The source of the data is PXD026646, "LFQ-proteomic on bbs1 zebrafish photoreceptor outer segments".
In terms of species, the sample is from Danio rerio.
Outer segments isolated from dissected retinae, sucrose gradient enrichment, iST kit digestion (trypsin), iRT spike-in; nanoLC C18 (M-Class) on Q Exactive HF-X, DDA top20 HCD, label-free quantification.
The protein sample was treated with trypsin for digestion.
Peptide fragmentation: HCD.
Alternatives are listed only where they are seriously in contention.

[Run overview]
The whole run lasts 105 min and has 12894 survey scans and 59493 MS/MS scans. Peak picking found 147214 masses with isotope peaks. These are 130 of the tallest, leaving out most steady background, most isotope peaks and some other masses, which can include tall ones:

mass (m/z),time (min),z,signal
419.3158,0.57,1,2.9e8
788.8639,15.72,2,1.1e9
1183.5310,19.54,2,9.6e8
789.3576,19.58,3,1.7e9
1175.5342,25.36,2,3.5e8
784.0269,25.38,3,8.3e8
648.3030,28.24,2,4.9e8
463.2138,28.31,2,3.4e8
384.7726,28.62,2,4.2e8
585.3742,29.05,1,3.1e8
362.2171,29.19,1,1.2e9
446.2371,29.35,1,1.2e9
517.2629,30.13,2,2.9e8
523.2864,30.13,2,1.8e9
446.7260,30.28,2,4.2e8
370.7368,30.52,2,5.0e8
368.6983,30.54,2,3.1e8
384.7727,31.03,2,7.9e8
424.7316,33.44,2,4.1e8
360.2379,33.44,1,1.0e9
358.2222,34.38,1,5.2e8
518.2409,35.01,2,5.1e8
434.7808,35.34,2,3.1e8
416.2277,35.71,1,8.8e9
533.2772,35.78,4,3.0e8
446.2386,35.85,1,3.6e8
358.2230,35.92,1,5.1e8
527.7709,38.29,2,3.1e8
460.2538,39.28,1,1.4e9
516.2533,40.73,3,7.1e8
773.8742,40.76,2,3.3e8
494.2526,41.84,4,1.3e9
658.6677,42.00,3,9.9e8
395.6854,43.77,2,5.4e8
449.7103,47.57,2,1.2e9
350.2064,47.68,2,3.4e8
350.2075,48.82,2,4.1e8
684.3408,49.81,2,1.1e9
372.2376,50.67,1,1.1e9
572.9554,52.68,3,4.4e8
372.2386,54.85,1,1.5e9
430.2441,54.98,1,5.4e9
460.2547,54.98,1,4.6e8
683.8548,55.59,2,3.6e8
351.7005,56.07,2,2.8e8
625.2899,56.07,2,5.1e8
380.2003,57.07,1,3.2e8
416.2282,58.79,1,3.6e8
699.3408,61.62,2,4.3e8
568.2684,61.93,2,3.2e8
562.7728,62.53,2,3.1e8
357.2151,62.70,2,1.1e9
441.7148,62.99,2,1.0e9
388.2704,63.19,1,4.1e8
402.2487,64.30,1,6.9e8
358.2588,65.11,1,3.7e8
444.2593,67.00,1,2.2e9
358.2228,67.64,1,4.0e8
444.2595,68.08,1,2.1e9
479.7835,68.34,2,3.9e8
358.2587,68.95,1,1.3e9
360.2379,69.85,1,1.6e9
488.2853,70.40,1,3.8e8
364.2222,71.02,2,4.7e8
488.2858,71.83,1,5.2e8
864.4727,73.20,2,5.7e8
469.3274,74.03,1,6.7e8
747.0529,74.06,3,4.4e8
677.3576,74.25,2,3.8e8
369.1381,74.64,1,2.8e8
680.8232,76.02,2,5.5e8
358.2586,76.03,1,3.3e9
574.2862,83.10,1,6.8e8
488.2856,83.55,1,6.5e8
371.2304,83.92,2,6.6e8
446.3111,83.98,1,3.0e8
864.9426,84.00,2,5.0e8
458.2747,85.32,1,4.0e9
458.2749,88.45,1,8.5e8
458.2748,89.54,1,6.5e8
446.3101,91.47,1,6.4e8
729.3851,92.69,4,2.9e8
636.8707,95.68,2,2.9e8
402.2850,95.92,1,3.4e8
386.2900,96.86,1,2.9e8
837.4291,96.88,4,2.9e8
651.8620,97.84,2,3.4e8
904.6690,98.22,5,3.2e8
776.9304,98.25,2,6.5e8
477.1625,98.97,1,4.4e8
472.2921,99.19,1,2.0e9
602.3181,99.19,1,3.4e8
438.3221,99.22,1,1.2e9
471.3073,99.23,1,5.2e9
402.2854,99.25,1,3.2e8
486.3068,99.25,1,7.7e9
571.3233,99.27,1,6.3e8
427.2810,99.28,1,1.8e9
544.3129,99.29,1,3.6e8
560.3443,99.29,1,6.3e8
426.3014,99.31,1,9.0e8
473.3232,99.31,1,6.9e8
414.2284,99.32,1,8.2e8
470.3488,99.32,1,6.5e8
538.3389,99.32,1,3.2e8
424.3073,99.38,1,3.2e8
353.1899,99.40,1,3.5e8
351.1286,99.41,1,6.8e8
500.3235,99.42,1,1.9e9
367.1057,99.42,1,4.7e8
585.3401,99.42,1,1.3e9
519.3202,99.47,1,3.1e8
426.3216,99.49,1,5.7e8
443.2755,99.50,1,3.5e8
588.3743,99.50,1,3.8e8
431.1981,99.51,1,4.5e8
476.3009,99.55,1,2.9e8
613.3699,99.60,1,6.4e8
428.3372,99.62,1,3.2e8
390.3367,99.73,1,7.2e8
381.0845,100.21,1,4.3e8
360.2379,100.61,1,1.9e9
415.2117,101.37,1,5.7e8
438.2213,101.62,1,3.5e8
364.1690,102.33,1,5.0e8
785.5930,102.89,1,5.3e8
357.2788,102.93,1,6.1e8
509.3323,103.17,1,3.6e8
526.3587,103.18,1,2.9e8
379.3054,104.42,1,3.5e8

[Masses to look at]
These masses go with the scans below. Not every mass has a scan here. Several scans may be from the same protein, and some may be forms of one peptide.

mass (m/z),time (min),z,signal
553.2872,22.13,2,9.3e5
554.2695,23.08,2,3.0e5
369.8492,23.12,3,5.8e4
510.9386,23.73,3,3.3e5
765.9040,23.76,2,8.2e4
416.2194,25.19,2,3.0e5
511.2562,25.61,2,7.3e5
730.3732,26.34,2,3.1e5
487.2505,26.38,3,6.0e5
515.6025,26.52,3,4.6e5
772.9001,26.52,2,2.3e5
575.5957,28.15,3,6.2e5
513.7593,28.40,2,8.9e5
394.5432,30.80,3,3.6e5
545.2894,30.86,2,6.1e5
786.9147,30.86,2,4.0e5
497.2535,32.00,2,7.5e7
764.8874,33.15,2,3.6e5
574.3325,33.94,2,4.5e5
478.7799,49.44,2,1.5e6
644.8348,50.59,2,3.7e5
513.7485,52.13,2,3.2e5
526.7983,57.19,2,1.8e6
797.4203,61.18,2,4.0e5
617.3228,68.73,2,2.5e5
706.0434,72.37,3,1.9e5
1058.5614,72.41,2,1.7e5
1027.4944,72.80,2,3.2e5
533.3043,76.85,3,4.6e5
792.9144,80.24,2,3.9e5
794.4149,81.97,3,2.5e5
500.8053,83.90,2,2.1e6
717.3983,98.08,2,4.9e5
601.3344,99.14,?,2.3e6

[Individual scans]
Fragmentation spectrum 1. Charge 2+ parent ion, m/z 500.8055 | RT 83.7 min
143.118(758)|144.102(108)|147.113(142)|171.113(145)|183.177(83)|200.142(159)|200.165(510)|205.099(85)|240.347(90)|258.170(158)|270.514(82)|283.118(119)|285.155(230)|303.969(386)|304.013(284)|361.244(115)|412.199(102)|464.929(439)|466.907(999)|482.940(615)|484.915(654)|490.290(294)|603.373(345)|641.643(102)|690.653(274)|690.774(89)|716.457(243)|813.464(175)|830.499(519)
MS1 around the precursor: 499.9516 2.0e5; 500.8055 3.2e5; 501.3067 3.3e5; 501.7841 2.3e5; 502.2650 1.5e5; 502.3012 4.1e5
Ions assigned:
143.118  a2
830.499  y7
603.373  y5
490.290  y4
716.457  y6
285.155  b3
813.464  y7-NH3
171.113  b2
147.113  y1
361.244  y3
Peptide call: GLNLLETLK, confident

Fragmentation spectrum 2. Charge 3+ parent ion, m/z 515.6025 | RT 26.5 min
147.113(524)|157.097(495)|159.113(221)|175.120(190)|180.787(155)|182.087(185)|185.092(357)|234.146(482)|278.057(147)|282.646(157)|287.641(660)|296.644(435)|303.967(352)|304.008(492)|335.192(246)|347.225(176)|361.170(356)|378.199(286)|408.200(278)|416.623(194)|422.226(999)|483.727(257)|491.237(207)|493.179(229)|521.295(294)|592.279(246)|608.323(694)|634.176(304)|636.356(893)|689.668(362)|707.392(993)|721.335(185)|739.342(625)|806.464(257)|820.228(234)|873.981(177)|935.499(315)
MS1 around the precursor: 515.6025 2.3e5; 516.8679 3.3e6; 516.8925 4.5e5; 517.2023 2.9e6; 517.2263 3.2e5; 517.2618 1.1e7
Ions assigned:
707.392  y7
636.356  y6
739.342  b7
147.113  y1
296.644  b6-H2O^2+
361.170  b7-H2O^2+
935.499  y9
408.200  b4
806.464  y8
592.279  b6-H2O
491.237  b5-H2O
721.335  b7-H2O
347.225  y3
Peptide call: HAAQTTEVASTTSLK, confident

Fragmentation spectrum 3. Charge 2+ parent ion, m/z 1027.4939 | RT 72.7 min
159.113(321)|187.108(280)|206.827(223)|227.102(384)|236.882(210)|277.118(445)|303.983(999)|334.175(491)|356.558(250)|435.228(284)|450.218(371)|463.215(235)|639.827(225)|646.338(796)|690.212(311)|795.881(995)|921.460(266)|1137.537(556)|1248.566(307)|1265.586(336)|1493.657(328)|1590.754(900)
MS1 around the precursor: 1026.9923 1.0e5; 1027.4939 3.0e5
Ions assigned:
795.881  y14^2+
1590.754  y14
646.338  y6
1137.537  y10
334.175  b3
277.118  internal FE
227.102  internal EP
450.218  y4
1265.586  y11
159.113  a2
1248.566  y11-NH3
187.108  b2
921.460  y8
463.215  b4
Peptide call: SVFEPEVQSEFQPVTSDK at M+1, probable

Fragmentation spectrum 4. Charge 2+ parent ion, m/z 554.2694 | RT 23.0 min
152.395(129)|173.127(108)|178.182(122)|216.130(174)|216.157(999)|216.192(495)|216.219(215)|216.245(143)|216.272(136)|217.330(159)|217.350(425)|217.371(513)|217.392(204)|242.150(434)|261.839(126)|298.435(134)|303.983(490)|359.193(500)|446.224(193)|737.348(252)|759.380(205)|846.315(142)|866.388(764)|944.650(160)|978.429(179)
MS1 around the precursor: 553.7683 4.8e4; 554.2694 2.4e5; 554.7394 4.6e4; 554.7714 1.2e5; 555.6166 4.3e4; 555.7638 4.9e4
Ions assigned:
866.388  y8
359.193  y3
242.150  b2
737.348  y7
446.224  y4
Peptide call: LQEGYASPDK, probable

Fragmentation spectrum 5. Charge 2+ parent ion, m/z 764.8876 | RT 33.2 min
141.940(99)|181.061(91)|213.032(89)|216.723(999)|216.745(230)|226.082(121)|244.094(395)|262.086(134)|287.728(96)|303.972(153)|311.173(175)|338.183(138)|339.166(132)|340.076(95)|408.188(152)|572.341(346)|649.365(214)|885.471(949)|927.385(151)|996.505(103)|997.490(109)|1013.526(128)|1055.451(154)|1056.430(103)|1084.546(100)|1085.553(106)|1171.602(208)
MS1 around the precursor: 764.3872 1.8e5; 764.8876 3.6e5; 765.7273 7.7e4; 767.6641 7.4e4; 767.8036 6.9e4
Ions assigned:
885.471  y8
244.094  b2
572.341  y5
1171.602  y11
339.166  b3-H2O
1013.526  y9
226.082  b2-H2O
996.505  y9-NH3
Peptide call: ENISAQPSEPSIQK at M+1, probable

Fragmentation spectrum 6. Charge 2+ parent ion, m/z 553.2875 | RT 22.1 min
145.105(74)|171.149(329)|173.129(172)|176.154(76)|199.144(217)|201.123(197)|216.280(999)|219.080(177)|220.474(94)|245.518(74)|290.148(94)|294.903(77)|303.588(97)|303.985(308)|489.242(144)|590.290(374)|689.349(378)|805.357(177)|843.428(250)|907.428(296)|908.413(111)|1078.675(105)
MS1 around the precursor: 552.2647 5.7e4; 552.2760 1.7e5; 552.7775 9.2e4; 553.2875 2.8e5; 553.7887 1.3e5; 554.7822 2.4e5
Ions assigned:
689.349  y6
590.290  y5
171.149  a2
907.428  y8
843.428  y8-CH4SO
199.144  b2
489.242  y4
Peptide call: VVAM[Oxidation]VTGERQ, probable

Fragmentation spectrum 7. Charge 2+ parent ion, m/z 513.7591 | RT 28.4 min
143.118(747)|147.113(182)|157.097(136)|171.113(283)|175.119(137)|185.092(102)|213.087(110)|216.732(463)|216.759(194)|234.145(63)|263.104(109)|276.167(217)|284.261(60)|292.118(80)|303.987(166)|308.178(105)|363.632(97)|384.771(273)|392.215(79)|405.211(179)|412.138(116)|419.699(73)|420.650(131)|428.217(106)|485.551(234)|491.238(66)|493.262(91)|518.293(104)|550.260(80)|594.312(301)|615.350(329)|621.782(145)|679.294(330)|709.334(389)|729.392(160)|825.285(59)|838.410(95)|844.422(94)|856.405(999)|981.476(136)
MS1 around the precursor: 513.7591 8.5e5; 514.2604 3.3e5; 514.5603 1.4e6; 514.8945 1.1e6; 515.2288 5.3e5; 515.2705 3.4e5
Ions assigned:
856.405  y8
143.118  a2
709.334  y7
594.312  y6
171.113  b2
147.113  y1
263.104  internal FD
493.262  y5
392.215  y4
419.699  y8-H2O^2+
234.145  y2
Peptide call: AVFDTTSASK, confident
Likely also present: SPDC[Carbamidomethyl]THDNPLETR, charge 3, m/z 514.56; its peaks: y1 175.119, b2 185.092, y2 276.167, y3 405.211, y4 518.293, y5 615.350, y6 729.392, y7 844.422, y8 981.476

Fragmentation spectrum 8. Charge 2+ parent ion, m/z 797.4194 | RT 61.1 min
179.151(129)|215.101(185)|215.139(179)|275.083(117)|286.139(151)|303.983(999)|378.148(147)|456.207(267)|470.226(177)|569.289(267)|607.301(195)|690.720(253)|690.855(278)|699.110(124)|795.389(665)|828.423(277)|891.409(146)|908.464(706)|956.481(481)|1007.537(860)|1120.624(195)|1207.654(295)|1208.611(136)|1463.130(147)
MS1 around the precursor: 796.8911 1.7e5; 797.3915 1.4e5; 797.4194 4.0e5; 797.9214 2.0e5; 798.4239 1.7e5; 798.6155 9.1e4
Ions assigned:
1007.537  y10
908.464  y9
795.389  y8
1207.654  y12
456.207  b5-H2O
569.289  b6-H2O
1120.624  y11
607.301  y6
215.101  b2
286.139  b3
Peptide call: VDATSIVLSTANTSSK, confident

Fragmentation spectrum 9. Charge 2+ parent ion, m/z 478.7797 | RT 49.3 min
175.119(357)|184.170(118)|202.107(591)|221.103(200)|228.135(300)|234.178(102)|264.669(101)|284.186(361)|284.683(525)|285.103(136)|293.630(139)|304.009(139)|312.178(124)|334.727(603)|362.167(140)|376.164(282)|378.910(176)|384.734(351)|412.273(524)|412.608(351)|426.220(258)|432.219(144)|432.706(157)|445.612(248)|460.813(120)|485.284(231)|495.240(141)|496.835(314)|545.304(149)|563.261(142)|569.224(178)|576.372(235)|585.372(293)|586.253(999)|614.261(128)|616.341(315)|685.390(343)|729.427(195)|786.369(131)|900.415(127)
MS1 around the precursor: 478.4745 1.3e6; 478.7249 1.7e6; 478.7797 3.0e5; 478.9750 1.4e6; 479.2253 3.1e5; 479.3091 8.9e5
Ions assigned:
175.119  y1
616.341  y6
228.135  b2
729.427  y7
545.304  y5
432.219  y4
Peptide call: INIAIAGER, probable
Likely also present: M[Oxidation]HESLHLFNSIC[Carbamidomethyl]NHR, charge 4, m/z 478.47; its peaks: b2 285.103, y2 312.178, y3 426.220, y4 586.253, b5 614.261, y6 786.369, y7 900.415

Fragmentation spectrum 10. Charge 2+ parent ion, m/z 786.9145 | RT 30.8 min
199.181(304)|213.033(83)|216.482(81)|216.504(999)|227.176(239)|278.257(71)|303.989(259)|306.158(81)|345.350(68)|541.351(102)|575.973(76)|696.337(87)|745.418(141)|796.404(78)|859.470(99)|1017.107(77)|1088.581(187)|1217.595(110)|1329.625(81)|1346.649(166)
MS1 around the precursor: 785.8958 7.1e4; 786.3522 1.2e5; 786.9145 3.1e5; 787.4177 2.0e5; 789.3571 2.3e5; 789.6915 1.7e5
Ions assigned:
199.181  a2
227.176  b2
1088.581  y9
1346.649  y11
745.418  y6
1217.595  y10
859.470  y7
1329.625  y11-NH3
Peptide call: LIEETQNTQQLQK, probable

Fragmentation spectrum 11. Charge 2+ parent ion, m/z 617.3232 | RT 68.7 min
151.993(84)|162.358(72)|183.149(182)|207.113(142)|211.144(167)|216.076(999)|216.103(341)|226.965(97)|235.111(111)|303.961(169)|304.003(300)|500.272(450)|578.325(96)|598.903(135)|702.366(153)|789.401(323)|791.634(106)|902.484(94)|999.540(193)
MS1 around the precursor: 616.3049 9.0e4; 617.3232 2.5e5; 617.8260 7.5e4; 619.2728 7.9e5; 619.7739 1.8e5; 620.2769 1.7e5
Ions assigned:
500.272  y9^2+
789.401  y7
999.540  y9
702.366  y6
207.113  a2
235.111  b2
902.484  y8
Peptide call: FSPLSPLEESK, probable

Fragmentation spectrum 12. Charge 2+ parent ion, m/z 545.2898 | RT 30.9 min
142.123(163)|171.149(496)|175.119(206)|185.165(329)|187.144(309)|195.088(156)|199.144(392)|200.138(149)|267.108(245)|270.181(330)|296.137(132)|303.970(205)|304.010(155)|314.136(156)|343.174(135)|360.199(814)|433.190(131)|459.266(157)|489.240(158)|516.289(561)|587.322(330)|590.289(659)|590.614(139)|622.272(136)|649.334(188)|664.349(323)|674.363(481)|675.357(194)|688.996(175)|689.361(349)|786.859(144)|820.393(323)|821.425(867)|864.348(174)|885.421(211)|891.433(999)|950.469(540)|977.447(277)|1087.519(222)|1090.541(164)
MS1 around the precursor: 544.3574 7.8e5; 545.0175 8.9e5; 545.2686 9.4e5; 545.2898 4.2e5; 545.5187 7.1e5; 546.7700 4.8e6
Compared with scan 6, this peptide measures about 16.00 Da lighter. Shared peaks include that scan's b2, y4, y5 and y6. Moved by the same mass: scan 6's y8 to 891.433.
Ions assigned:
891.433  y8
590.289  y5
171.149  a2
199.144  b2
689.361  y6
270.181  b3
820.393  y7
489.240  y4
343.174  internal GER
Peptide call: VVAMVTGERQ, confident
Likely also present: LTGHHETSNIHEFSAGVANR, charge 4, m/z 545.02; its peaks: y1 175.119, y3 360.199, y4 459.266, y5 516.289, y6 587.322, y8 821.425, y9 950.469, b9 977.447, y10 1087.519

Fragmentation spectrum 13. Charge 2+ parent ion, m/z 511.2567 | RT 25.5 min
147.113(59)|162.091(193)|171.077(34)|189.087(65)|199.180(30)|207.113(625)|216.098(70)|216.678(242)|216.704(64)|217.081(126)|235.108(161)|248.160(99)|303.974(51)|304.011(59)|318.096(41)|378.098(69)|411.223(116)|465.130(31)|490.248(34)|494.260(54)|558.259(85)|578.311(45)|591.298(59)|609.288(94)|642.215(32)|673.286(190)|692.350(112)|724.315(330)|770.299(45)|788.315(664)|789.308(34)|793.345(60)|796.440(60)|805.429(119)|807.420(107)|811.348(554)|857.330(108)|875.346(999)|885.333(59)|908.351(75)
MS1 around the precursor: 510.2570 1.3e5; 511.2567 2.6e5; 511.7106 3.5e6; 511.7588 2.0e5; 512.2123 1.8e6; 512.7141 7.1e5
Ions assigned:
217.081  b2
805.429  y7
692.350  y6
189.087  a2
147.113  y1
591.298  y5
490.248  y4
Peptide call: SEITTVEDK, probable
Likely also present: FSDDM[Oxidation]YTK, charge 2, m/z 511.71; its peaks: b2 235.108, y2 248.160, y3 411.223, y4 558.259, y5 673.286, y6 788.315, y7 875.346

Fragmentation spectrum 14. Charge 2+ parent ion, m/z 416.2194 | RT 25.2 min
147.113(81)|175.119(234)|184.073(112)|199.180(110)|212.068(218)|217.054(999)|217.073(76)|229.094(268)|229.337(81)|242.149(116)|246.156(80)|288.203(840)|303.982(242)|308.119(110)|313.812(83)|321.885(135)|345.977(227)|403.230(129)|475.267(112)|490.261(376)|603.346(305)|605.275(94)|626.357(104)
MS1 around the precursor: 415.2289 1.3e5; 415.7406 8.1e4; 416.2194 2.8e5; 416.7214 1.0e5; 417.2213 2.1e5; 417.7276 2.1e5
Ions assigned:
288.203  y2
490.261  y4
603.346  y5
229.094  b2
175.119  y1
212.068  b2-NH3
403.230  y3
Peptide call: NNISDIR, probable

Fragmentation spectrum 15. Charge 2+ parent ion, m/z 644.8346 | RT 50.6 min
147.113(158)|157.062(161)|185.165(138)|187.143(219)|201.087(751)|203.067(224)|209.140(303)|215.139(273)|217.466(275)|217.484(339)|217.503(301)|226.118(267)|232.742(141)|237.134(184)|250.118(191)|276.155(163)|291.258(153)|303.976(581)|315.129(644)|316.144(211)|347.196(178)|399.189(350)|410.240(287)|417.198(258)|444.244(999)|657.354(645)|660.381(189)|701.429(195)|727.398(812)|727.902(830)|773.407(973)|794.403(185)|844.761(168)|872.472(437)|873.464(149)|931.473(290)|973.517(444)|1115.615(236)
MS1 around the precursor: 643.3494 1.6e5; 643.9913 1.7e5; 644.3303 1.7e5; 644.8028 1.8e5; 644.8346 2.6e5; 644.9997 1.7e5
Ions assigned:
444.244  y4
773.407  y7
973.517  y9
872.472  y8
399.189  b4-H2O
417.198  b4
203.067  b2
347.196  y3
276.155  y2
147.113  y1
Peptide call: SDLTVSELPAEK, confident

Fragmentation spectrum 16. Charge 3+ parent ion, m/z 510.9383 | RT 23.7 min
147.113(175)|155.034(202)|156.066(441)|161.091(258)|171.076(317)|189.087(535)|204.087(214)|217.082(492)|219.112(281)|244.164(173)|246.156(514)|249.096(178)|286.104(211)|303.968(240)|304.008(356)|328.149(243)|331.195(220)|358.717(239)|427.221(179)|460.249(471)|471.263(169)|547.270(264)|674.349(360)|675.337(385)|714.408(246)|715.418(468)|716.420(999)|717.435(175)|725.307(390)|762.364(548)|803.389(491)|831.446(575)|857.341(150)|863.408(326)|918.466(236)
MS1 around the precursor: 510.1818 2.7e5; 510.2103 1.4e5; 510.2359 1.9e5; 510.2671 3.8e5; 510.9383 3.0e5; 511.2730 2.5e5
Ions assigned:
762.364  y7
460.249  y4
675.337  y6
863.408  y8
547.270  y5
328.149  internal PTE
331.195  y3
427.221  internal PTEV
147.113  y1
244.164  y2
Peptide call: IKPTEVTSQSESPK, confident

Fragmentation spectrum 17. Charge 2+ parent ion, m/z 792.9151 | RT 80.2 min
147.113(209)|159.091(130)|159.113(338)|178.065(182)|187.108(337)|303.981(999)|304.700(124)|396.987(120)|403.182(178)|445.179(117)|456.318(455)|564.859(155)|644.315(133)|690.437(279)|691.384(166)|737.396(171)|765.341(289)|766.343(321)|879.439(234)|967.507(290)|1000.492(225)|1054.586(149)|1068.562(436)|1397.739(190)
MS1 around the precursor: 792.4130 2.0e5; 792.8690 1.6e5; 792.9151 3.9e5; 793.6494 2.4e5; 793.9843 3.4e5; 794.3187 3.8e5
Ions assigned:
1068.562  y10
159.113  a2
187.108  b2
967.507  y9
147.113  y1
1397.739  y13
403.182  b4
Peptide call: SVTDLTFESITTAAK at M+1, probable

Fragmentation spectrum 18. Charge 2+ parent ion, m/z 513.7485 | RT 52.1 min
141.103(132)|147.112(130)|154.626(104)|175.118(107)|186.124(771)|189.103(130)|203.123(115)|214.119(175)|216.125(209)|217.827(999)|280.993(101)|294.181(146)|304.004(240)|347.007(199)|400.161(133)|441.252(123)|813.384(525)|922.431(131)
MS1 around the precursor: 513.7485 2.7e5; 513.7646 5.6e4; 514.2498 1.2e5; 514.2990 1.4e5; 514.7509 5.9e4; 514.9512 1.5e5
Ions assigned:
186.124  a2
813.384  y6
214.119  b2
294.181  y2
147.112  y1
441.252  y3
Peptide call: NVDQEFFK, probable

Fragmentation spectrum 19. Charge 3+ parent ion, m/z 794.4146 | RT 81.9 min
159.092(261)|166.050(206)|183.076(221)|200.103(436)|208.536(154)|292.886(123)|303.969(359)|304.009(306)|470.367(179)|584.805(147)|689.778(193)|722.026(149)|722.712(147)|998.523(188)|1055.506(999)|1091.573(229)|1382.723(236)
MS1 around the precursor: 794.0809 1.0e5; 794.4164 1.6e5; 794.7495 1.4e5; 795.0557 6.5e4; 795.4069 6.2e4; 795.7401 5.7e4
Ions assigned:
1055.506  y9
200.103  b2
159.092  immonium W
1382.723  y12
183.076  b2-NH3
998.523  b9
584.805  y10^2+
Peptide call: AQWGTNLQVTLIPTHDTEVTR at M+1, possible

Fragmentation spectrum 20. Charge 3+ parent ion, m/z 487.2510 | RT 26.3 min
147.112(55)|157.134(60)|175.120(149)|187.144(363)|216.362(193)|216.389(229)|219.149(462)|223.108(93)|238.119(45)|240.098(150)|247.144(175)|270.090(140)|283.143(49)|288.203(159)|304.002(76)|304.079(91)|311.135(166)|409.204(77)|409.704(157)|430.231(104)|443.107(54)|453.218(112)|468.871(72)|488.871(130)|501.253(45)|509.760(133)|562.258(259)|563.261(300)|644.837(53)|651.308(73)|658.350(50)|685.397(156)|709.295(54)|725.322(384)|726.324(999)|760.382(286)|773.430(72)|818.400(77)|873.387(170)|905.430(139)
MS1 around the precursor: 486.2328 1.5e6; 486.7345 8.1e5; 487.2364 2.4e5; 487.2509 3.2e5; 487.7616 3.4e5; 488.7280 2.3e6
Ions assigned:
311.135  b3-H2O
409.704  y8^2+
240.098  b2-H2O
905.430  y9
509.760  y10^2+
453.218  y9^2+
818.400  y8
147.112  y1
Peptide call: EQAILSSSSHSVSK, probable

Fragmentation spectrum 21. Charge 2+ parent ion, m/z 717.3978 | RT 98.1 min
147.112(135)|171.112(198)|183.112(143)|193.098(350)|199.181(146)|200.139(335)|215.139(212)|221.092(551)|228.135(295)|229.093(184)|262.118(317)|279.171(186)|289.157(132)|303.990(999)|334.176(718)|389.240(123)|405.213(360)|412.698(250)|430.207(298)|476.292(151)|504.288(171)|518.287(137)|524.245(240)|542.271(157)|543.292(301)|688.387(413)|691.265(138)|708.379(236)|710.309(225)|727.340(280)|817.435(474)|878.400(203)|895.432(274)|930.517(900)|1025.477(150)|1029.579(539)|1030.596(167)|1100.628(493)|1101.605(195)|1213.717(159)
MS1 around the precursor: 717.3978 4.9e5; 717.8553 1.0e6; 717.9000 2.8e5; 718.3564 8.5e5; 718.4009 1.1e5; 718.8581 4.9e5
Ions assigned:
930.517  y8
334.176  b3
221.092  b2
1029.579  y9
1100.628  y10
817.435  y7
688.387  y6
405.213  b4
193.098  a2
708.379  p-H2O^2+
171.112  internal AV
504.288  b5
1213.717  y11
518.287  y4
147.112  y1
389.240  y3
Peptide call: GYLAVLEGLEIEK, confident

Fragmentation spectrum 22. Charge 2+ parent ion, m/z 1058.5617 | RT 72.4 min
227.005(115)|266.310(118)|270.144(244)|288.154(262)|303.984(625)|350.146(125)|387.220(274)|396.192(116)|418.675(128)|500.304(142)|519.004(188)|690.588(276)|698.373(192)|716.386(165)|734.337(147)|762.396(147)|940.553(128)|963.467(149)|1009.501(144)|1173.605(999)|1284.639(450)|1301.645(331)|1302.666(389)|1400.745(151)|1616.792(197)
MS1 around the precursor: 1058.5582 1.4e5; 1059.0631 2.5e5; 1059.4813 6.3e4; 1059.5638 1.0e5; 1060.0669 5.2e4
Ions assigned:
1173.605  y11
1284.639  y12-NH3
1301.645  y12
387.220  b4
288.154  b3
270.144  b3-H2O
1616.792  y15
698.373  b7-H2O
716.386  b7
1400.745  y13
963.467  y9
500.304  b5
Peptide call: SSLVLDTVQPITQTEATQGK, probable

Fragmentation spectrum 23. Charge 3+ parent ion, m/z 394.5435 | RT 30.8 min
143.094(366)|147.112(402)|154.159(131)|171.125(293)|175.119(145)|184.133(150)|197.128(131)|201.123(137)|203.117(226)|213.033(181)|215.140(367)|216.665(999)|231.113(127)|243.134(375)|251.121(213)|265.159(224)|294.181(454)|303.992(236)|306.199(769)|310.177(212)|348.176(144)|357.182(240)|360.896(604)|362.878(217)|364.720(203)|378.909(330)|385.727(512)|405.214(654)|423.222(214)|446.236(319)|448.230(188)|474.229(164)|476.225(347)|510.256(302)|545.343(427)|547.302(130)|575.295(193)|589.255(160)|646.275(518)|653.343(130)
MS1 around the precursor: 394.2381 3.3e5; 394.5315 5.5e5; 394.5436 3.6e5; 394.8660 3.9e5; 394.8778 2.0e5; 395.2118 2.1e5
Ions assigned: none made
Peptide call: not identified

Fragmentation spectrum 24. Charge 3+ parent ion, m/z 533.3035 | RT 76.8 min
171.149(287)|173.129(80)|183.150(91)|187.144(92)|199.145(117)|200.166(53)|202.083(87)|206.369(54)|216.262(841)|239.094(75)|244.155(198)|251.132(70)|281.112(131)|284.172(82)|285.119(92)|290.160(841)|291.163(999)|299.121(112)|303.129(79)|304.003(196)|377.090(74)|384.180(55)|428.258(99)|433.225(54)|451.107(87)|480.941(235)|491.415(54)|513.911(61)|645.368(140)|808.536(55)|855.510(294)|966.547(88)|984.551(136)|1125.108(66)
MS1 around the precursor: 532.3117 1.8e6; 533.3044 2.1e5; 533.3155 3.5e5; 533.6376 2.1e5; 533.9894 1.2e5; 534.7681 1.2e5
Ions assigned:
855.510  y7
171.149  a2
645.368  y5
984.551  y8
199.145  b2
428.258  y7^2+
285.119  internal SNT-H2O
966.547  y8-H2O
284.172  y2
303.129  internal SNT
Peptide call: VVSNTIEPITLFHK, probable; alternatively VVSNTIEPLTLFHK, unlikely

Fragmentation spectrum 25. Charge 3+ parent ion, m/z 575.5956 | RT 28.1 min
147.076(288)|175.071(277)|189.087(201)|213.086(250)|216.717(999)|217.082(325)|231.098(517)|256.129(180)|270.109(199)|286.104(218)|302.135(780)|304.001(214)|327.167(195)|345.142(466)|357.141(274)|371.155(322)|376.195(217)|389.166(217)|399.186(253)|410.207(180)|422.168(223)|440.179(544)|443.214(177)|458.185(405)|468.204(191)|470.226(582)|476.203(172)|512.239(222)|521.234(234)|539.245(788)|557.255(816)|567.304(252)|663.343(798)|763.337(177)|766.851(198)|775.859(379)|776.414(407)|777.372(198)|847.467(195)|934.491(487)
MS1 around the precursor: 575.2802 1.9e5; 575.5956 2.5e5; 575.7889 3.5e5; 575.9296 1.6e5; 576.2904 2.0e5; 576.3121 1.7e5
Ions assigned:
775.859  y14^2+
147.076  a2
175.071  b2
766.851  y14-H2O^2+
Peptide call: SSSSEQHTDANVFSTK, possible

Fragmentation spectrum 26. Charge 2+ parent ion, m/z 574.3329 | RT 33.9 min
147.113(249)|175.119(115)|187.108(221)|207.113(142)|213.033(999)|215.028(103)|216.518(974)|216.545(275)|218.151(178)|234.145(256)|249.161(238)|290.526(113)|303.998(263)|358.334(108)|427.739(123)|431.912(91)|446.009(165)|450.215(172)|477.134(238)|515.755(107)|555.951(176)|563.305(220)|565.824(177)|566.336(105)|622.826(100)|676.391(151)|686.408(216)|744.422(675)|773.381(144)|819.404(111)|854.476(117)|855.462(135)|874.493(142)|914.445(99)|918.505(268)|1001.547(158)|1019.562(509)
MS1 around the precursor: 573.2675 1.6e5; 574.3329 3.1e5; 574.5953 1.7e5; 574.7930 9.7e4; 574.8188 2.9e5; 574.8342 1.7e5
Ions assigned:
1019.562  y9
918.505  y8
234.145  y2
147.113  y1
563.305  y5
565.824  p-NH3^2+
450.215  y4
1001.547  b9
676.391  y6
Peptide call: KTELILSESK, confident

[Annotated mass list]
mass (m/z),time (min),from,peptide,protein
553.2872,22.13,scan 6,VVAM[Oxidation]VTGERQ,irgq2
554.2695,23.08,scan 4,LQEGYASPDK,map1ab
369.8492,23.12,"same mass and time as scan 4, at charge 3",LQEGYASPDK,map1ab
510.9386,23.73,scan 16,IKPTEVTSQSESPK,map1ab
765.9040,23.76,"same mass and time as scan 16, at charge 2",IKPTEVTSQSESPK,map1ab
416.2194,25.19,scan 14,NNISDIR,irgq2
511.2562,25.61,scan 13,SEITTVEDK,map1ab
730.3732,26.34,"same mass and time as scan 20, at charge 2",EQAILSSSSHSVSK,map1ab
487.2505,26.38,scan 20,EQAILSSSSHSVSK,map1ab
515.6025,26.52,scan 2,HAAQTTEVASTTSLK,map1ab
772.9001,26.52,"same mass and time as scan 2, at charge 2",HAAQTTEVASTTSLK,map1ab
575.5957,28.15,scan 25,SSSSEQHTDANVFSTK (uncertain),"map1ab, if the peptide is right"
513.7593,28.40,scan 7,AVFDTTSASK,map1ab
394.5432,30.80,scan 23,no label,-
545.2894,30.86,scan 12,VVAMVTGERQ,irgq2
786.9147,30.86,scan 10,LIEETQNTQQLQK,map1ab
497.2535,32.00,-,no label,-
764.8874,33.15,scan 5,ENISAQPSEPSIQK at M+1,map1ab
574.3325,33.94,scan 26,KTELILSESK,map1ab
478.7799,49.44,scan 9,INIAIAGER,irgq2
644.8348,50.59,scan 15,SDLTVSELPAEK,map1ab
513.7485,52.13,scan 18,NVDQEFFK,map1ab
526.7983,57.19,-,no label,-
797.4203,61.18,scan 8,VDATSIVLSTANTSSK,map1ab
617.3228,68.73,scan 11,FSPLSPLEESK,map1ab
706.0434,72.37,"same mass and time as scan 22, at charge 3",SSLVLDTVQPITQTEATQGK,map1ab
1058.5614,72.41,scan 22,SSLVLDTVQPITQTEATQGK,map1ab
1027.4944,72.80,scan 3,SVFEPEVQSEFQPVTSDK at M+1,map1ab
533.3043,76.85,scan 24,VVSNTIEPITLFHK,map1ab
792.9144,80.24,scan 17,SVTDLTFESITTAAK at M+1,map1ab
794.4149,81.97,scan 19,AQWGTNLQVTLIPTHDTEVTR at M+1 (uncertain),"map1ab, if the peptide is right"
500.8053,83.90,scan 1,GLNLLETLK,irgq2
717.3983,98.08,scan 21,GYLAVLEGLEIEK,map1ab
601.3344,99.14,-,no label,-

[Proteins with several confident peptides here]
- Scans 1, 6, 9, 12 and 14: 4 peptides of Immunity-related GTPase family, q2 (irgq2, Q1LY91). These scans cover residues 7-15, 21-27, 38-46 and 370-379 of its 379 residues.
- Scans 2, 3, 4, 5, 7, 8, 10, 11, 13, 15, 16, 17, 18, 20, 21, 22, 24 and 26: 18 peptides of Uncharacterized protein map1ab isoform X1 (map1ab, A0AC58IY35). These scans cover residues 454-467, 798-823, 1159-1178, 1246-1255, 1303-1316, 1558-1570, 1703-1717, 1803-1815, 1935-1952, 2056-2065, 2082-2090, 2250-2263, 2289-2304, 2778-2787, 2986-2996, 3045-3059 and 3685-3692 of its 3782 residues. Scans 19 and 25 may belong here too.